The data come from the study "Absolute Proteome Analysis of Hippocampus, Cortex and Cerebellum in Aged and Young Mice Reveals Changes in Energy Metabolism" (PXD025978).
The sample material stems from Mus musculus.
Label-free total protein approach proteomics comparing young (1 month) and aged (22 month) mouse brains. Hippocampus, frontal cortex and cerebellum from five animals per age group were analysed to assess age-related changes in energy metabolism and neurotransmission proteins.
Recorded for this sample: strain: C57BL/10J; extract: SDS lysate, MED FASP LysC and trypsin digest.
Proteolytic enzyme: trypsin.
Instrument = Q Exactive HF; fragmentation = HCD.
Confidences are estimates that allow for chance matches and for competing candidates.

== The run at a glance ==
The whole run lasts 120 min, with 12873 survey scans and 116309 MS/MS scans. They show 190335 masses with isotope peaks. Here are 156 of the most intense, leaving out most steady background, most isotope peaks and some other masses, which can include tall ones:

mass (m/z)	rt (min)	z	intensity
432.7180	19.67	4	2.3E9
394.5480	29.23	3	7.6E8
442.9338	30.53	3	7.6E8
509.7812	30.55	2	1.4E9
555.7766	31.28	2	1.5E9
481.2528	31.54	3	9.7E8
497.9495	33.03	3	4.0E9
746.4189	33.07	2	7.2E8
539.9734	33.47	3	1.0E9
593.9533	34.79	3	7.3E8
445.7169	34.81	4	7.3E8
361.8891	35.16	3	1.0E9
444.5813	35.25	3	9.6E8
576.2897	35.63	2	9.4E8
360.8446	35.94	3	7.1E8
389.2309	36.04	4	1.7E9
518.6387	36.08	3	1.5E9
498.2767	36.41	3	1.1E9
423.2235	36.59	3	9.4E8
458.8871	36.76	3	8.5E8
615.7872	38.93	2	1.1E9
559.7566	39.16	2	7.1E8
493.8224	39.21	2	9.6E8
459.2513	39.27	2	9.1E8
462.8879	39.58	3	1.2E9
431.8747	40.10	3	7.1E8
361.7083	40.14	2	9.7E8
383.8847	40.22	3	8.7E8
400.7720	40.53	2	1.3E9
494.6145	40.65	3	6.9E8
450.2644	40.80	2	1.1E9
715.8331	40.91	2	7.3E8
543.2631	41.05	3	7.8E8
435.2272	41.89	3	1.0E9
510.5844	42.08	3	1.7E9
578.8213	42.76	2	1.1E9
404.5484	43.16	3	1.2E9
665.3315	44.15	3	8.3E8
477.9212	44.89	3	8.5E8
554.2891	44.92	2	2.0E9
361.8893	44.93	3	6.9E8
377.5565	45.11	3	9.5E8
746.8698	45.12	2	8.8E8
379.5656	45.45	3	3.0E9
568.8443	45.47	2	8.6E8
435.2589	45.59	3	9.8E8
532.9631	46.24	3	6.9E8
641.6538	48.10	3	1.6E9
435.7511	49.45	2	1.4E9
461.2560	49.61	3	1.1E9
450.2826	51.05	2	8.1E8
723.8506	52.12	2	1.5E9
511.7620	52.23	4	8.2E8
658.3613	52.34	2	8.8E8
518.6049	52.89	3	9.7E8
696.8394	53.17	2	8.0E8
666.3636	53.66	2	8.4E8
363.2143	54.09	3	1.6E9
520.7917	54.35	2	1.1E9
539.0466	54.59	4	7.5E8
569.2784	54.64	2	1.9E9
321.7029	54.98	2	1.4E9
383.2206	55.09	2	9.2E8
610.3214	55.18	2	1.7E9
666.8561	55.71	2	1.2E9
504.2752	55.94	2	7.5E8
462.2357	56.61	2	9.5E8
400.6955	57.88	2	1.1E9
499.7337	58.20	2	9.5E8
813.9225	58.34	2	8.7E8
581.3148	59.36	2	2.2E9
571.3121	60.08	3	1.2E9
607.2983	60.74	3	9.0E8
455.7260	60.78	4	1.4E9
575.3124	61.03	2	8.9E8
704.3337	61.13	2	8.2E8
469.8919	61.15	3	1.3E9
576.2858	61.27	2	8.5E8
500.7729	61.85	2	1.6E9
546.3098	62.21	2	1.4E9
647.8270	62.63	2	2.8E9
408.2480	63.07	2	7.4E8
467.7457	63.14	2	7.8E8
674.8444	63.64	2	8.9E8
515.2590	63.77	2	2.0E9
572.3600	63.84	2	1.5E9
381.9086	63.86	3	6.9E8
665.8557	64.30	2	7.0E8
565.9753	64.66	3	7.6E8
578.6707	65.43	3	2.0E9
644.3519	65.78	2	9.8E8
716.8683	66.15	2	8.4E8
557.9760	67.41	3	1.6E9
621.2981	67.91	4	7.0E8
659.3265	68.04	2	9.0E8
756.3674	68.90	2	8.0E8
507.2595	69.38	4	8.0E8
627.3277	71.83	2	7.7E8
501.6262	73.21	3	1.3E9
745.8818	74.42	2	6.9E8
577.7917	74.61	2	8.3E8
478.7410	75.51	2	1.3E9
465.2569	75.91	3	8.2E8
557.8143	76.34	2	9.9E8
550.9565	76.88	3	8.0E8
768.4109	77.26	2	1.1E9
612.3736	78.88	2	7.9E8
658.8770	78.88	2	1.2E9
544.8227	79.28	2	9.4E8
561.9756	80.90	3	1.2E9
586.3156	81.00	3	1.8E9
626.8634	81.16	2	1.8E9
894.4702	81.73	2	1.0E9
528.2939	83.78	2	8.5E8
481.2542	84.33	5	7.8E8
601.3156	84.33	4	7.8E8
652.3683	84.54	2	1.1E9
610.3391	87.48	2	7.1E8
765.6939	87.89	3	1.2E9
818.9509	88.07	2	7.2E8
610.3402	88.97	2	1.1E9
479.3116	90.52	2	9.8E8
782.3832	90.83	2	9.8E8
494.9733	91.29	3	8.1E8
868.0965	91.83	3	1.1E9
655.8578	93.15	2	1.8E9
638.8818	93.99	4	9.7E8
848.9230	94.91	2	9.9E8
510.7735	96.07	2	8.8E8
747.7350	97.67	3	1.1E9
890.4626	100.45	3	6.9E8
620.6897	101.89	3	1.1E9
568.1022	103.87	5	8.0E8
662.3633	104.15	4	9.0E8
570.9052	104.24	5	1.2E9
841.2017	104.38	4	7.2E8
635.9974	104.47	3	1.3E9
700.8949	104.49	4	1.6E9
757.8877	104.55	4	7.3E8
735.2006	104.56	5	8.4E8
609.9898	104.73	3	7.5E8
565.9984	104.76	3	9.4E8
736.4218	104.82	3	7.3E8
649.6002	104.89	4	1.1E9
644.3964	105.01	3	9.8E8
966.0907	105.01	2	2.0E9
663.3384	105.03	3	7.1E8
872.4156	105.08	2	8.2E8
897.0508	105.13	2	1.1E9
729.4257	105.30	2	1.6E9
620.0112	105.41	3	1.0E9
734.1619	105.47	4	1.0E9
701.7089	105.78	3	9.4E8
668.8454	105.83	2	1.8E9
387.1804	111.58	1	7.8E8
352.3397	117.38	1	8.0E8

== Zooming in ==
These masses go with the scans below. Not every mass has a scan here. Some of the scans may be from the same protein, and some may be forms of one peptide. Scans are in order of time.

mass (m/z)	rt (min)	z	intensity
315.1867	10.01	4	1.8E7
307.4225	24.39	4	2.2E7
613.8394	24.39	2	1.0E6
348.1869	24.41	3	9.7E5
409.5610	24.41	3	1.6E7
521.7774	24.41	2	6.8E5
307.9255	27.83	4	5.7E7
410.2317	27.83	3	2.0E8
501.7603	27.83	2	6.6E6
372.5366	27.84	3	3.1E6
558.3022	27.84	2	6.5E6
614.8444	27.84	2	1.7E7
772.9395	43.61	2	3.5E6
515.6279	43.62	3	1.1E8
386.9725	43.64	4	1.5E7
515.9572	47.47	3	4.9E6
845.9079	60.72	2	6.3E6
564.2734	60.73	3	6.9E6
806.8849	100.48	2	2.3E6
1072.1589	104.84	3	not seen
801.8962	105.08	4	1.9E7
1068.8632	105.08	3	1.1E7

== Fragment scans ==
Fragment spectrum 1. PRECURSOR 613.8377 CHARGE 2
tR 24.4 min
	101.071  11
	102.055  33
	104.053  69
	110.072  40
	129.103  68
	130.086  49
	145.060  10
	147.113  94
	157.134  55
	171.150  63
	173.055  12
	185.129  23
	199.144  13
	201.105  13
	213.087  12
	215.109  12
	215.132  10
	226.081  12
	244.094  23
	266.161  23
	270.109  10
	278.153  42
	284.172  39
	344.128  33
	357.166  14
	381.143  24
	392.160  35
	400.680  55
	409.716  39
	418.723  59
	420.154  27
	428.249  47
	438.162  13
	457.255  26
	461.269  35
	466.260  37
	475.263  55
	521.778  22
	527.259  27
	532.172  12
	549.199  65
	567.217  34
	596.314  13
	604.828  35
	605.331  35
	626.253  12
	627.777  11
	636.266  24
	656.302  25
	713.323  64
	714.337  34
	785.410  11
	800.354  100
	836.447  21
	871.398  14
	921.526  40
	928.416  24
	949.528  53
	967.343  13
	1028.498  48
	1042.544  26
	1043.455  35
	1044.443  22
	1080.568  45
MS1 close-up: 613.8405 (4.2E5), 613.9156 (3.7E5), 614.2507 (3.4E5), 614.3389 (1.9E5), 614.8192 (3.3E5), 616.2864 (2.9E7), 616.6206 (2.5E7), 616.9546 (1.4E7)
Assignment: AIEARHASLMK
Estimated probability: 0.98
Labelled peaks: 147.113 -> y1, 278.153 -> y2, 457.255 -> y8^2+, 1042.544 -> y9, 521.778 -> y9^2+, 185.129 -> b2, 836.447 -> b8, 418.723 -> b8^2+, 949.528 -> b9, 475.263 -> b9^2+, 1080.568 -> b10, 129.103 -> y1-H2O, 130.086 -> y1-NH3, 409.716 -> b8-H2O^2+, 466.260 -> b9-H2O^2+, 157.134 -> a2, 921.526 -> a9, 604.828 -> parent-H2O^2+, 605.331 -> parent-NH3^2+, 102.055 -> Imm-E, 104.053 -> Imm-M, 110.072 -> Imm-H

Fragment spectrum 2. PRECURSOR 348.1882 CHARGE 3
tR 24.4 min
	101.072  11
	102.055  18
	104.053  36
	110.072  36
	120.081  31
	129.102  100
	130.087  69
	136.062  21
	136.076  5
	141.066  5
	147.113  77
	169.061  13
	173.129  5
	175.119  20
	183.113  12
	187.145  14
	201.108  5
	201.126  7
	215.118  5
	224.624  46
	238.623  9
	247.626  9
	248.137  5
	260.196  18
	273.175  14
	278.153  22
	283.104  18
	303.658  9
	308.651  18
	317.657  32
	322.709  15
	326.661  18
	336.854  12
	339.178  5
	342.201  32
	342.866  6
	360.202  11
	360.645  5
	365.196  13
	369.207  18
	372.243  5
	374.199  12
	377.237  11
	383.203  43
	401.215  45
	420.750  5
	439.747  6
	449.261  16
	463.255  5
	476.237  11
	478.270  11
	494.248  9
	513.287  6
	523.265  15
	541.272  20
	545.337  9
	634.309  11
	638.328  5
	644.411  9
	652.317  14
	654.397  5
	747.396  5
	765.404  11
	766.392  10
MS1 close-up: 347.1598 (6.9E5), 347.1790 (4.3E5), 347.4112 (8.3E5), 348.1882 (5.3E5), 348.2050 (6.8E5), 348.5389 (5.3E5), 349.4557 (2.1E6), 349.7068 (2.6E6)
Against scan 1, this peptide measures about 184.12 Da lighter. The two peak together, so the shorter may have broken off the longer in the ion source. The peaks in common include scan 1's y1 and y2. Moved by the same mass, divided by the ion's charge: that scan's b8 to 652.317 (b6 here), b8^2+ to 326.661 (b6^2+ here), b9 to 765.404 (b7 here), b9^2+ to 383.203 (b7^2+ here).
Assignment: EARHASLMK
Estimated probability: 0.98
Labelled peaks: 147.113 -> y1, 278.153 -> y2, 478.270 -> y4, 494.248 -> b4, 247.626 -> b4^2+, 652.317 -> b6, 326.661 -> b6^2+, 765.404 -> b7, 383.203 -> b7^2+, 129.102 -> y1-H2O, 130.087 -> y1-NH3, 339.178 -> b3-H2O, 476.237 -> b4-H2O, 238.623 -> b4-H2O^2+, 634.309 -> b6-H2O, 317.657 -> b6-H2O^2+, 747.396 -> b7-H2O, 374.199 -> b7-H2O^2+, 102.055 -> a1, 104.053 -> Imm-M, 110.072 -> Imm-H

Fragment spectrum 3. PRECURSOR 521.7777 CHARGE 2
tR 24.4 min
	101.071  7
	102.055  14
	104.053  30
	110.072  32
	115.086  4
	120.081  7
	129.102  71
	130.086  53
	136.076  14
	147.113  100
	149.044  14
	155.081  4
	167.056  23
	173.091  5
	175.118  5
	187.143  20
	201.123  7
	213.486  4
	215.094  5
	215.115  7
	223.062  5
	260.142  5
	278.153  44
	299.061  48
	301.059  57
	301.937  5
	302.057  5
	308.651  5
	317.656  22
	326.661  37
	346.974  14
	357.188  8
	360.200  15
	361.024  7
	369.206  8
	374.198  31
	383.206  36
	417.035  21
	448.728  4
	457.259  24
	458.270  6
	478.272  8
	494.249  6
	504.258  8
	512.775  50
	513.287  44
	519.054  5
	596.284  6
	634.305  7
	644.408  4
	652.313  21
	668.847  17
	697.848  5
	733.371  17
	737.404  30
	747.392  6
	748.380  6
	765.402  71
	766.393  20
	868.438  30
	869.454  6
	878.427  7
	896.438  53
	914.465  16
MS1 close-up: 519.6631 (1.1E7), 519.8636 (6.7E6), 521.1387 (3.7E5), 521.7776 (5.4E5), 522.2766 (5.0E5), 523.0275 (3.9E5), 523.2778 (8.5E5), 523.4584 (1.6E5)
Same neutral mass as scan 2, at another charge and at about the same time. Recurring here: scan 2's b4, b6, b6^2+, b7, b7^2+, y1, y2 and y4.
Assignment: EARHASLMK
Estimated probability: 0.99
Labelled peaks: 147.113 -> y1, 278.153 -> y2, 478.272 -> y4, 457.259 -> y8^2+, 357.188 -> b3, 494.249 -> b4, 652.313 -> b6, 326.661 -> b6^2+, 765.402 -> b7, 383.206 -> b7^2+, 896.438 -> b8, 448.728 -> b8^2+, 129.102 -> y1-H2O, 130.086 -> y1-NH3, 260.142 -> y2-H2O, 634.305 -> b6-H2O, 317.656 -> b6-H2O^2+, 747.392 -> b7-H2O, 748.380 -> b7-NH3, 374.198 -> b7-H2O^2+, 878.427 -> b8-H2O, 102.055 -> a1, 173.091 -> a2, 737.404 -> a7, 512.775 -> parent-H2O^2+, 201.123 -> SL internal, 104.053 -> Imm-M, 110.072 -> Imm-H

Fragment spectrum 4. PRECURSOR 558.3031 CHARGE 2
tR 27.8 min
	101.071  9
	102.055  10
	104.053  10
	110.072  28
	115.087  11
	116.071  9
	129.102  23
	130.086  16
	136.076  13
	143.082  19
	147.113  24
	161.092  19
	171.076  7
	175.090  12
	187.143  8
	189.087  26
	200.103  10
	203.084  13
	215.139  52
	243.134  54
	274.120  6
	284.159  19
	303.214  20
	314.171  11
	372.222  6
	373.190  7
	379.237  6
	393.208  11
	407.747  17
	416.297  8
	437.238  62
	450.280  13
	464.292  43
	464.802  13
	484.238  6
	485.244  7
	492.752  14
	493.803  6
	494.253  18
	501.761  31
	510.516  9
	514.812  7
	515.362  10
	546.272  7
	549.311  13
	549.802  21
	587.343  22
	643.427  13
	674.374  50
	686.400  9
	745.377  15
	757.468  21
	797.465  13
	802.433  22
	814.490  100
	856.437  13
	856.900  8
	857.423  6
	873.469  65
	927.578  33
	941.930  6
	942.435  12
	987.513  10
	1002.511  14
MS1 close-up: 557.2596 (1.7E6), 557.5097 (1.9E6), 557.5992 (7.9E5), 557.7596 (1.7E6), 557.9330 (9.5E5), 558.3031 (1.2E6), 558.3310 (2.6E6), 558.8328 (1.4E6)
Assignment: LEAQSHFRK
Estimated probability: 0.99
Labelled peaks: 147.113 -> y1, 303.214 -> y2, 450.280 -> y3, 587.343 -> y4, 674.374 -> y5, 802.433 -> y6, 873.469 -> y7, 437.238 -> y7^2+, 1002.511 -> y8, 501.761 -> y8^2+, 243.134 -> b2, 314.171 -> b3, 485.244 -> b8^2+, 129.102 -> y1-H2O, 130.086 -> y1-NH3, 393.208 -> y6-NH3^2+, 856.437 -> y7-NH3, 492.752 -> y8-H2O^2+, 215.139 -> a2, 200.103 -> AQ internal, 101.071 -> Imm-Q, 102.055 -> Imm-E, 110.072 -> Imm-H

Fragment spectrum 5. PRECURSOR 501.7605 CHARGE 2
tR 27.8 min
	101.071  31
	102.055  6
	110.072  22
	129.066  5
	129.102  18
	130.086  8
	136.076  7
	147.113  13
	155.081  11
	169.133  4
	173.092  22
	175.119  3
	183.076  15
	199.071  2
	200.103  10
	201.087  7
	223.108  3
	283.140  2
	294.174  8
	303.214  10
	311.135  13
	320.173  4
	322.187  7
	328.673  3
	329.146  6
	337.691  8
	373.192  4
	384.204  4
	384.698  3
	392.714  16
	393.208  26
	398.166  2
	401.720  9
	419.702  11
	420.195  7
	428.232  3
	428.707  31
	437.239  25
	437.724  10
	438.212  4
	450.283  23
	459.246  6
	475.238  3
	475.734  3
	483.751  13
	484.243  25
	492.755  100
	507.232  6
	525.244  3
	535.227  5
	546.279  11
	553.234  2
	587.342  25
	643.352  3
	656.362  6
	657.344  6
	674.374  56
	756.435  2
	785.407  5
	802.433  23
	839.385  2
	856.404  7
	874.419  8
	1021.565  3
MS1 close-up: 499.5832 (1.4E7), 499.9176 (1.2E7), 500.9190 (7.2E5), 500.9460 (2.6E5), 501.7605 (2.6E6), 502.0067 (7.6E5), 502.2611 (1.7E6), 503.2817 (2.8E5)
Relative to scan 4, the neutral mass is about 113.09 Da lighter. The two peak together, so the shorter may have broken off the longer in the ion source. The peaks in common include that scan's y1, y2, y3, y4, y5, y6 and y7^2+. Moved by the same mass, divided by the ion's charge: scan 4's b3 to 201.087 (b2 here), b8^2+ to 428.707 (b7^2+ here).
Assignment: EAQSHFRK
Estimated probability: 0.99
Labelled peaks: 147.113 -> y1, 303.214 -> y2, 450.283 -> y3, 587.342 -> y4, 294.174 -> y4^2+, 674.374 -> y5, 337.691 -> y5^2+, 802.433 -> y6, 401.720 -> y6^2+, 437.239 -> y7^2+, 201.087 -> b2, 329.146 -> b3, 553.234 -> b5, 856.404 -> b7, 428.707 -> b7^2+, 129.102 -> y1-H2O, 130.086 -> y1-NH3, 656.362 -> y5-H2O, 657.344 -> y5-NH3, 785.407 -> y6-NH3, 392.714 -> y6-H2O^2+, 393.208 -> y6-NH3^2+, 428.232 -> y7-H2O^2+, 183.076 -> b2-H2O, 311.135 -> b3-H2O, 398.166 -> b4-H2O, 535.227 -> b5-H2O, 839.385 -> b7-NH3, 419.702 -> b7-H2O^2+, 420.195 -> b7-NH3^2+, 102.055 -> a1, 173.092 -> a2, 525.244 -> a5, 492.755 -> parent-H2O^2+, 200.103 -> AQ internal, 101.071 -> Imm-Q, 110.072 -> Imm-H

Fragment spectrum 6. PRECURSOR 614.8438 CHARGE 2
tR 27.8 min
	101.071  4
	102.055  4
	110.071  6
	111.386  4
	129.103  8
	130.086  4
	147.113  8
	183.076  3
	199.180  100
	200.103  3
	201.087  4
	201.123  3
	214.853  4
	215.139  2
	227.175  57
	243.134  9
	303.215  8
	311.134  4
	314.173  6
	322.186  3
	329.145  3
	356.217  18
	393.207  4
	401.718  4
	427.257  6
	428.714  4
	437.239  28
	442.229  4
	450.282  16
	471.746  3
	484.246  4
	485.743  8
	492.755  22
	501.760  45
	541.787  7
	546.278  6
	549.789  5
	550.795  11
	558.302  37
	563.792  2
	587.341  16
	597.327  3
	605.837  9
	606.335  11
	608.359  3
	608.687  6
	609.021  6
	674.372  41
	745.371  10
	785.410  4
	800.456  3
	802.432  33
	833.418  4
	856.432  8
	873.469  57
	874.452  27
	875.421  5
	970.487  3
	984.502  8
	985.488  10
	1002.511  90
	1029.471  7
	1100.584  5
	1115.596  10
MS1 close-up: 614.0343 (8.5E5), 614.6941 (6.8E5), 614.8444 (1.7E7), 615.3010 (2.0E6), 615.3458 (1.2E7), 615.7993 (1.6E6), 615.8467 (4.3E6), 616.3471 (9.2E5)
Against scan 4, the neutral mass is about 113.08 Da heavier. The two peak together, so the shorter may have broken off the longer in the ion source. Shared peaks include that scan's y3, y4, y5, y6, y7, y7^2+, y8 and y8^2+. Shifted by that mass, divided by the ion's charge: scan 4's b2 to 356.217 (b3 here), b3 to 427.257 (b4 here), b8^2+ to 541.787 (b9^2+ here).
Assignment: LLEAQSHFRK
Estimated probability: 0.99
Labelled peaks: 147.113 -> y1, 303.215 -> y2, 450.282 -> y3, 587.341 -> y4, 674.372 -> y5, 802.432 -> y6, 401.718 -> y6^2+, 873.469 -> y7, 437.239 -> y7^2+, 1002.511 -> y8, 501.760 -> y8^2+, 1115.596 -> y9, 558.302 -> y9^2+, 227.175 -> b2, 356.217 -> b3, 427.257 -> b4, 541.787 -> b9^2+, 129.103 -> y1-H2O, 130.086 -> y1-NH3, 785.410 -> y6-NH3, 393.207 -> y6-NH3^2+, 984.502 -> y8-H2O, 985.488 -> y8-NH3, 492.755 -> y8-H2O^2+, 549.789 -> y9-NH3^2+, 199.180 -> a2, 605.837 -> parent-H2O^2+, 606.335 -> parent-NH3^2+, 183.076 -> EA-H2O internal, 200.103 -> AQ internal, 201.087 -> EA internal, 215.139 -> LE-CO internal, 243.134 -> LE internal, 311.134 -> EAQ-H2O internal, 314.173 -> LEA internal, 329.145 -> EAQ internal, 442.229 -> LEAQ internal, 101.071 -> Imm-Q, 102.055 -> Imm-E, 110.071 -> Imm-H

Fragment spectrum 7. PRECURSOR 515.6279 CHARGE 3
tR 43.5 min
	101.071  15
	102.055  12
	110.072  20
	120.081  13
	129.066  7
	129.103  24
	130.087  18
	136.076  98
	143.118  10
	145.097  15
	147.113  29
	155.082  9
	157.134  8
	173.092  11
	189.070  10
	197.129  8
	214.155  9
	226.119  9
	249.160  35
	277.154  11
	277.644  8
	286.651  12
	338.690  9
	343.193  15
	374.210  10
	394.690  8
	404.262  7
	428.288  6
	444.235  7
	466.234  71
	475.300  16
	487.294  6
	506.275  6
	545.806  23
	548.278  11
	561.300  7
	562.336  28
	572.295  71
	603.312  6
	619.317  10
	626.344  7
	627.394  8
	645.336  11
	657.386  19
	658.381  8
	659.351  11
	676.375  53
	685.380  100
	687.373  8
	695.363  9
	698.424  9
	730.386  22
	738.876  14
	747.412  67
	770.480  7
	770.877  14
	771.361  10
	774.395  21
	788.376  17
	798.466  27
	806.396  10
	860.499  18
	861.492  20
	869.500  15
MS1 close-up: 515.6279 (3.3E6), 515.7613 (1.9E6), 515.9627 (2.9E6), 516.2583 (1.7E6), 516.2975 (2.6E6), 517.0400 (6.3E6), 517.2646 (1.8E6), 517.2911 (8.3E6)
Assignment: RWTQLLANSATRK
Estimated probability: 0.99
Labelled peaks: 147.113 -> y1, 404.262 -> y3, 475.300 -> y4, 562.336 -> y5, 676.375 -> y6, 338.690 -> y6^2+, 747.412 -> y7, 374.210 -> y7^2+, 860.499 -> y8, 487.294 -> y9^2+, 444.235 -> b3, 572.295 -> b4, 286.651 -> b4^2+, 685.380 -> b5, 798.466 -> b6, 869.500 -> b7, 129.103 -> y1-H2O, 130.087 -> y1-NH3, 659.351 -> y6-NH3, 730.386 -> y7-NH3, 277.644 -> b4-H2O^2+, 657.386 -> a5, 145.097 -> AT-CO internal, 155.082 -> AT-H2O internal, 173.092 -> AT internal, 101.071 -> Imm-Q

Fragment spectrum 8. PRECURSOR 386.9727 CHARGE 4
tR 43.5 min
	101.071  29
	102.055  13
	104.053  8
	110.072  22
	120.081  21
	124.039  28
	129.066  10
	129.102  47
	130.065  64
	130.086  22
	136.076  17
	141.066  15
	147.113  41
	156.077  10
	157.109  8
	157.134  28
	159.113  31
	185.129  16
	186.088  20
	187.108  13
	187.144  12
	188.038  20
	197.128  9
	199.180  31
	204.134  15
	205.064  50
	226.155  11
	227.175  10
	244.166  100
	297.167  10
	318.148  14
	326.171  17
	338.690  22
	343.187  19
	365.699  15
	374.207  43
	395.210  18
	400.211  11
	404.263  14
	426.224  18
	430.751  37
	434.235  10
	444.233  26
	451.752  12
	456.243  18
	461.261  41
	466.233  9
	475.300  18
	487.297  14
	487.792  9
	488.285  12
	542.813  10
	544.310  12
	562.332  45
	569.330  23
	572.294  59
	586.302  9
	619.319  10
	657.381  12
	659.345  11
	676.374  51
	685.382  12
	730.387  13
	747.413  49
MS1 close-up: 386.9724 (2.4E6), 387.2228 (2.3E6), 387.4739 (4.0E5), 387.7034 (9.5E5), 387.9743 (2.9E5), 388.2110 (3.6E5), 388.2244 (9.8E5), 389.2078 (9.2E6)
The same neutral mass as scan 7, at another charge and at about the same time. Shared peaks include that scan's y3, y4, y5, y6, y6^2+, y7, y7^2+ and y9^2+.
Assignment: RWTQLLANSATRK
Estimated probability: 0.99
Labelled peaks: 147.113 -> y1, 404.263 -> y3, 475.300 -> y4, 562.332 -> y5, 676.374 -> y6, 338.690 -> y6^2+, 747.413 -> y7, 374.207 -> y7^2+, 430.751 -> y8^2+, 487.297 -> y9^2+, 343.187 -> b2, 444.233 -> b3, 572.294 -> b4, 685.382 -> b5, 129.102 -> y1-H2O, 130.086 -> y1-NH3, 659.345 -> y6-NH3, 730.387 -> y7-NH3, 365.699 -> y7-NH3^2+, 542.813 -> y10-NH3^2+, 426.224 -> b3-H2O, 657.381 -> a5, 101.071 -> Imm-Q

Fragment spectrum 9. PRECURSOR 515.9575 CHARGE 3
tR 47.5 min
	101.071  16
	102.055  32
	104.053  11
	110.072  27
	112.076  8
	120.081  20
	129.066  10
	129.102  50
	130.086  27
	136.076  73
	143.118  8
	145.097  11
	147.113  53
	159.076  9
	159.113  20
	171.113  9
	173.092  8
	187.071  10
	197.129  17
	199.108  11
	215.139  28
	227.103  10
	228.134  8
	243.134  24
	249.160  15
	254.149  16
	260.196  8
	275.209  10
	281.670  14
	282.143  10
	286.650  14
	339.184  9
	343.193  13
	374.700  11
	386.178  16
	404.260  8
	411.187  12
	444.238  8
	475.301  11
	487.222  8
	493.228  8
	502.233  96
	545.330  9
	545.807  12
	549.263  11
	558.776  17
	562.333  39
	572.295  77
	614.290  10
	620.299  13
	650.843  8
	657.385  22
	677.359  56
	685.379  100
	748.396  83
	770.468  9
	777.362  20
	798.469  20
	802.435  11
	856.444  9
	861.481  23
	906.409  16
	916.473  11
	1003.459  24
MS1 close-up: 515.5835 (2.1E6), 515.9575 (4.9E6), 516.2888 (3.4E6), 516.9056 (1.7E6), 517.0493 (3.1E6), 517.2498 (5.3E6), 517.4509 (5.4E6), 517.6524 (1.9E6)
Against scan 7, the neutral mass is about 0.99 Da heavier. The peaks in common include that scan's b4, b4^2+, b5, b6, y1, y3, y4 and y5. Moved by the same mass, divided by the ion's charge: scan 7's y6 to 677.359, y6^2+ to 339.184, y7 to 748.396, y7^2+ to 374.700, y8 to 861.481.
Assignment: RWTQLLAN[Deamidated]SATRK
Estimated probability: 0.99
Labelled peaks: 147.113 -> y1, 404.260 -> y3, 475.301 -> y4, 562.333 -> y5, 281.670 -> y5^2+, 677.359 -> y6, 339.184 -> y6^2+, 748.396 -> y7, 374.700 -> y7^2+, 861.481 -> y8, 343.193 -> b2, 444.238 -> b3, 572.295 -> b4, 286.650 -> b4^2+, 685.379 -> b5, 798.469 -> b6, 129.102 -> y1-H2O, 130.086 -> y1-NH3, 657.385 -> a5, 770.468 -> a6, 145.097 -> AT-CO internal, 159.076 -> SA internal, 173.092 -> AT internal, 187.071 -> AN[Deamidated] internal, 101.071 -> Imm-Q

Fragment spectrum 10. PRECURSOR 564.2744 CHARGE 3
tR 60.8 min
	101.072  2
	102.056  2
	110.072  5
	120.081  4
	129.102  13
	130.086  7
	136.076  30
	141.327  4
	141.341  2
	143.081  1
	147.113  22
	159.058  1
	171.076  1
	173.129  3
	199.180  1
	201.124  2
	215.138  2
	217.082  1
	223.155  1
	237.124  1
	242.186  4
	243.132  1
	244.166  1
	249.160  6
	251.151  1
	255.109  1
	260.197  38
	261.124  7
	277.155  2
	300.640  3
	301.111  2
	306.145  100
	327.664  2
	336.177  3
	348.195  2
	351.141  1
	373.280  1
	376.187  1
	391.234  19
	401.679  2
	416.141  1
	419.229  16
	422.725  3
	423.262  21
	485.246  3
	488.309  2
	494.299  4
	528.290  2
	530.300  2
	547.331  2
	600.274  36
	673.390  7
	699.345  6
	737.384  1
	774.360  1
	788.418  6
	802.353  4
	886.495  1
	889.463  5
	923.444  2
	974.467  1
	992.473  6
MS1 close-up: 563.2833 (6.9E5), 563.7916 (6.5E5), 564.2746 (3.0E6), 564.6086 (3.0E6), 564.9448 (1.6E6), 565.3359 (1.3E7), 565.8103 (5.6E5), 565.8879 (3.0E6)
Assignment: DRVNDVCTN[Deamidated]GQDLIK
Estimated probability: 0.99
Labelled peaks: 147.113 -> y1, 260.197 -> y2, 373.280 -> y3, 488.309 -> y4, 673.390 -> y6, 788.418 -> y7, 889.463 -> y8, 992.473 -> y9, 485.246 -> b4, 600.274 -> b5, 300.640 -> b5^2+, 699.345 -> b6, 802.353 -> b7, 401.679 -> b7^2+, 129.102 -> y1-H2O, 130.086 -> y1-NH3, 242.186 -> y2-H2O, 974.467 -> y9-H2O, 255.109 -> b2-NH3, 774.360 -> a7, 416.141 -> N[Deamidated]GQD internal, 101.072 -> Imm-Q

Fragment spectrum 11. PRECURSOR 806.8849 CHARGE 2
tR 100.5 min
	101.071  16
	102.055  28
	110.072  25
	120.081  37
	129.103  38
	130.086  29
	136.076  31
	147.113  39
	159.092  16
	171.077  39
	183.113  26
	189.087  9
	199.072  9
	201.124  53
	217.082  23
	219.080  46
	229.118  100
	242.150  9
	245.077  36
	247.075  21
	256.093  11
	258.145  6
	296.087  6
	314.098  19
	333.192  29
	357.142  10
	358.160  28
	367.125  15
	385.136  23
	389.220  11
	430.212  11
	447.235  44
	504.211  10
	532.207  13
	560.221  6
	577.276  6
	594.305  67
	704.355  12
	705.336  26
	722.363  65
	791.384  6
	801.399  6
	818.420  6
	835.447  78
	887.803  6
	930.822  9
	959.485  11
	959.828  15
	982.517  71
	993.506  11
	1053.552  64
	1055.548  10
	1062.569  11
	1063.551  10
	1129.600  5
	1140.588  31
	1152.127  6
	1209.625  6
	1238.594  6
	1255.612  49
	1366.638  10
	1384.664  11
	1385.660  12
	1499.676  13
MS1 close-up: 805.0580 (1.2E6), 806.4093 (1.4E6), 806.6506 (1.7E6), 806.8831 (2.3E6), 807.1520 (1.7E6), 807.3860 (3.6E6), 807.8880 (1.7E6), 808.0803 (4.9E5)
Assignment: LDEN[Deamidated]SAFLQFNWK
Estimated probability: 0.99
Labelled peaks: 147.113 -> y1, 333.192 -> y2, 447.235 -> y3, 594.305 -> y4, 722.363 -> y5, 835.447 -> y6, 982.517 -> y7, 1053.552 -> y8, 1140.588 -> y9, 1255.612 -> y10, 1384.664 -> y11, 1499.676 -> y12, 229.118 -> b2, 358.160 -> b3, 560.221 -> b5, 129.103 -> y1-H2O, 130.086 -> y1-NH3, 430.212 -> y3-NH3, 577.276 -> y4-NH3, 705.336 -> y5-NH3, 818.420 -> y6-NH3, 1238.594 -> y10-NH3, 1366.638 -> y11-H2O, 201.124 -> a2, 217.082 -> DE-CO internal, 242.150 -> LQ internal, 245.077 -> DE internal, 389.220 -> FLQ internal, 101.071 -> Imm-Q, 102.055 -> Imm-E, 120.081 -> Imm-F, 159.092 -> Imm-W, 1385.660 -> y11 iso1

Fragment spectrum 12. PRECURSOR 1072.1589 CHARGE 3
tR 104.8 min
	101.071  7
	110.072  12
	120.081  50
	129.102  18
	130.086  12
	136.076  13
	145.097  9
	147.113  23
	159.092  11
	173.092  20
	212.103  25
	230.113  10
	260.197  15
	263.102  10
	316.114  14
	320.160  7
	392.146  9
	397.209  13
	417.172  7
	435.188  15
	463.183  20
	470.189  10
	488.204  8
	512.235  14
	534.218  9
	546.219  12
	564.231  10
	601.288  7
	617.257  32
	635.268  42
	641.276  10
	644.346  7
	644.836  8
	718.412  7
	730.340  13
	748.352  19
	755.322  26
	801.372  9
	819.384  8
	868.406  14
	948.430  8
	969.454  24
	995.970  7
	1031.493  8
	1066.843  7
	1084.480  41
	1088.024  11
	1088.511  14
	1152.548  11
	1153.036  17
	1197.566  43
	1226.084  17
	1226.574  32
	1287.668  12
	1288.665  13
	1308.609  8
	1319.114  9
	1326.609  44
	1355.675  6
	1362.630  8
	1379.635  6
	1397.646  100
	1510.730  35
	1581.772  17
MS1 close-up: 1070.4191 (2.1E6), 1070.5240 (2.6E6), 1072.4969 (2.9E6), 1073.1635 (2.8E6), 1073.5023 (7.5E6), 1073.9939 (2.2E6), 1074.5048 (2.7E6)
Assignment: ASAFNSWFENAEEDLTDPVRCNSLEEIK
Estimated probability: 0.90
Labelled peaks: 147.113 -> y1, 260.197 -> y2, 718.412 -> y6, 1287.668 -> y11, 644.346 -> y11^2+, 1088.024 -> y19^2+, 1152.548 -> y20^2+, 1226.084 -> y21^2+, 1319.114 -> y22^2+, 1362.630 -> y23^2+, 230.113 -> b3, 129.102 -> y1-H2O, 130.086 -> y1-NH3, 212.103 -> b3-H2O, 120.081 -> Imm-F, 159.092 -> Imm-W, 1288.665 -> y11 iso1

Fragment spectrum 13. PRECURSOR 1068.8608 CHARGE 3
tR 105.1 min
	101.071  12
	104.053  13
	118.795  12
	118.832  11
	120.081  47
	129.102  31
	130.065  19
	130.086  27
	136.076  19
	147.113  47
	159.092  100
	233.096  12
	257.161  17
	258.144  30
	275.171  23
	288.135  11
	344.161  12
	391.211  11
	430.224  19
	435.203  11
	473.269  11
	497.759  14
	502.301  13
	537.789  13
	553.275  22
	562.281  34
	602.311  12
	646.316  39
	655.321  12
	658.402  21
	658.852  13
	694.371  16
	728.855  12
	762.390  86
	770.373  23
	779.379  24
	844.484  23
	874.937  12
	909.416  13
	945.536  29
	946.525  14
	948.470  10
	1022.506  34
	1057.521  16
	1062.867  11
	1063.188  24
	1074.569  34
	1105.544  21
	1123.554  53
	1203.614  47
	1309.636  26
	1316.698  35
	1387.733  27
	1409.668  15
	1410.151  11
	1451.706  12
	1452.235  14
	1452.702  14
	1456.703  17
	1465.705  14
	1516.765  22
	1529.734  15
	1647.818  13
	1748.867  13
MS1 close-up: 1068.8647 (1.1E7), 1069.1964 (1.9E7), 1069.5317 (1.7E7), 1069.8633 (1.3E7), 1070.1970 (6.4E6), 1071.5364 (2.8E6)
Assignment: SFRVASNPYTWFTMEALEETWRNLQK
Estimated probability: 0.99
Labelled peaks: 147.113 -> y1, 275.171 -> y2, 502.301 -> y4, 658.402 -> y5, 844.484 -> y6, 945.536 -> y7, 473.269 -> y7^2+, 1074.569 -> y8, 537.789 -> y8^2+, 1203.614 -> y9, 602.311 -> y9^2+, 1316.698 -> y10, 658.852 -> y10^2+, 1387.733 -> y11, 694.371 -> y11^2+, 1516.765 -> y12, 1647.818 -> y13, 1748.867 -> y14, 874.937 -> y14^2+, 948.470 -> y15^2+, 391.211 -> b3, 762.390 -> b7, 430.224 -> b8^2+, 1022.506 -> b9, 1123.554 -> b10, 562.281 -> b10^2+, 1309.636 -> b11, 655.321 -> b11^2+, 1456.703 -> b12, 728.855 -> b12^2+, 779.379 -> b13^2+, 909.416 -> b15^2+, 1465.705 -> b24^2+, 1529.734 -> b25^2+, 129.102 -> y1-H2O, 130.086 -> y1-NH3, 257.161 -> y2-H2O, 258.144 -> y2-NH3, 1105.544 -> b10-H2O, 553.275 -> b10-H2O^2+, 646.316 -> b11-H2O^2+, 770.373 -> b13-H2O^2+, 1063.188 -> parent-NH3^3+, 233.096 -> TM internal, 288.135 -> TW internal, 435.203 -> TWF internal, 101.071 -> Imm-Q, 104.053 -> Imm-M, 120.081 -> Imm-F, 136.076 -> Imm-Y, 159.092 -> Imm-W

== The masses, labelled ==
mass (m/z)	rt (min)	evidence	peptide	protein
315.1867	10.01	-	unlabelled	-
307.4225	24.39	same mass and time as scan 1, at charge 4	AIEARHASLMK	Sptan1
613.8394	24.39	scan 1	AIEARHASLMK	Sptan1
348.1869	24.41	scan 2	EARHASLMK	Sptan1
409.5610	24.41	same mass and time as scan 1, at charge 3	AIEARHASLMK	Sptan1
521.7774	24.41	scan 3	EARHASLMK	Sptan1
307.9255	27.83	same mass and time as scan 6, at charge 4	LLEAQSHFRK	Sptan1
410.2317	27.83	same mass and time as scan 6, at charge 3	LLEAQSHFRK	Sptan1
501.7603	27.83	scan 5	EAQSHFRK	Sptan1
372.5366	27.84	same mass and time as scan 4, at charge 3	LEAQSHFRK	Sptan1
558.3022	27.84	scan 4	LEAQSHFRK	Sptan1
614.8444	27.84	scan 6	LLEAQSHFRK	Sptan1
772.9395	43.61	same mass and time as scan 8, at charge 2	RWTQLLANSATRK	Sptan1
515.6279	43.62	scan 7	RWTQLLANSATRK	Sptan1
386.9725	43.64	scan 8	RWTQLLANSATRK	Sptan1
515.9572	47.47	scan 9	RWTQLLAN[Deamidated]SATRK	Sptan1
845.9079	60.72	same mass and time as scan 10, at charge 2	DRVNDVCTN[Deamidated]GQDLIK	Sptan1
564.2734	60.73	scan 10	DRVNDVCTN[Deamidated]GQDLIK	Sptan1
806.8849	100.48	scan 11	LDEN[Deamidated]SAFLQFNWK	Sptan1
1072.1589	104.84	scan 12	ASAFNSWFENAEEDLTDPVRCNSLEEIK	Sptan1
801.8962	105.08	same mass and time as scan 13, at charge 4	SFRVASNPYTWFTMEALEETWRNLQK	Sptan1
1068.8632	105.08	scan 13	SFRVASNPYTWFTMEALEETWRNLQK	Sptan1

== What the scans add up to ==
- Scans 1, 2, 3, 4, 5, 6, 7, 8, 9, 10, 11, 12 and 13: 10 peptides of Spectrin alpha chain, non-erythrocytic 1 (Sptan1, P16546). These scans cover residues 1924-1938, 1972-1984, 2053-2076, 2079-2088, 2100-2127 and 2159-2184 of its 2472 residues.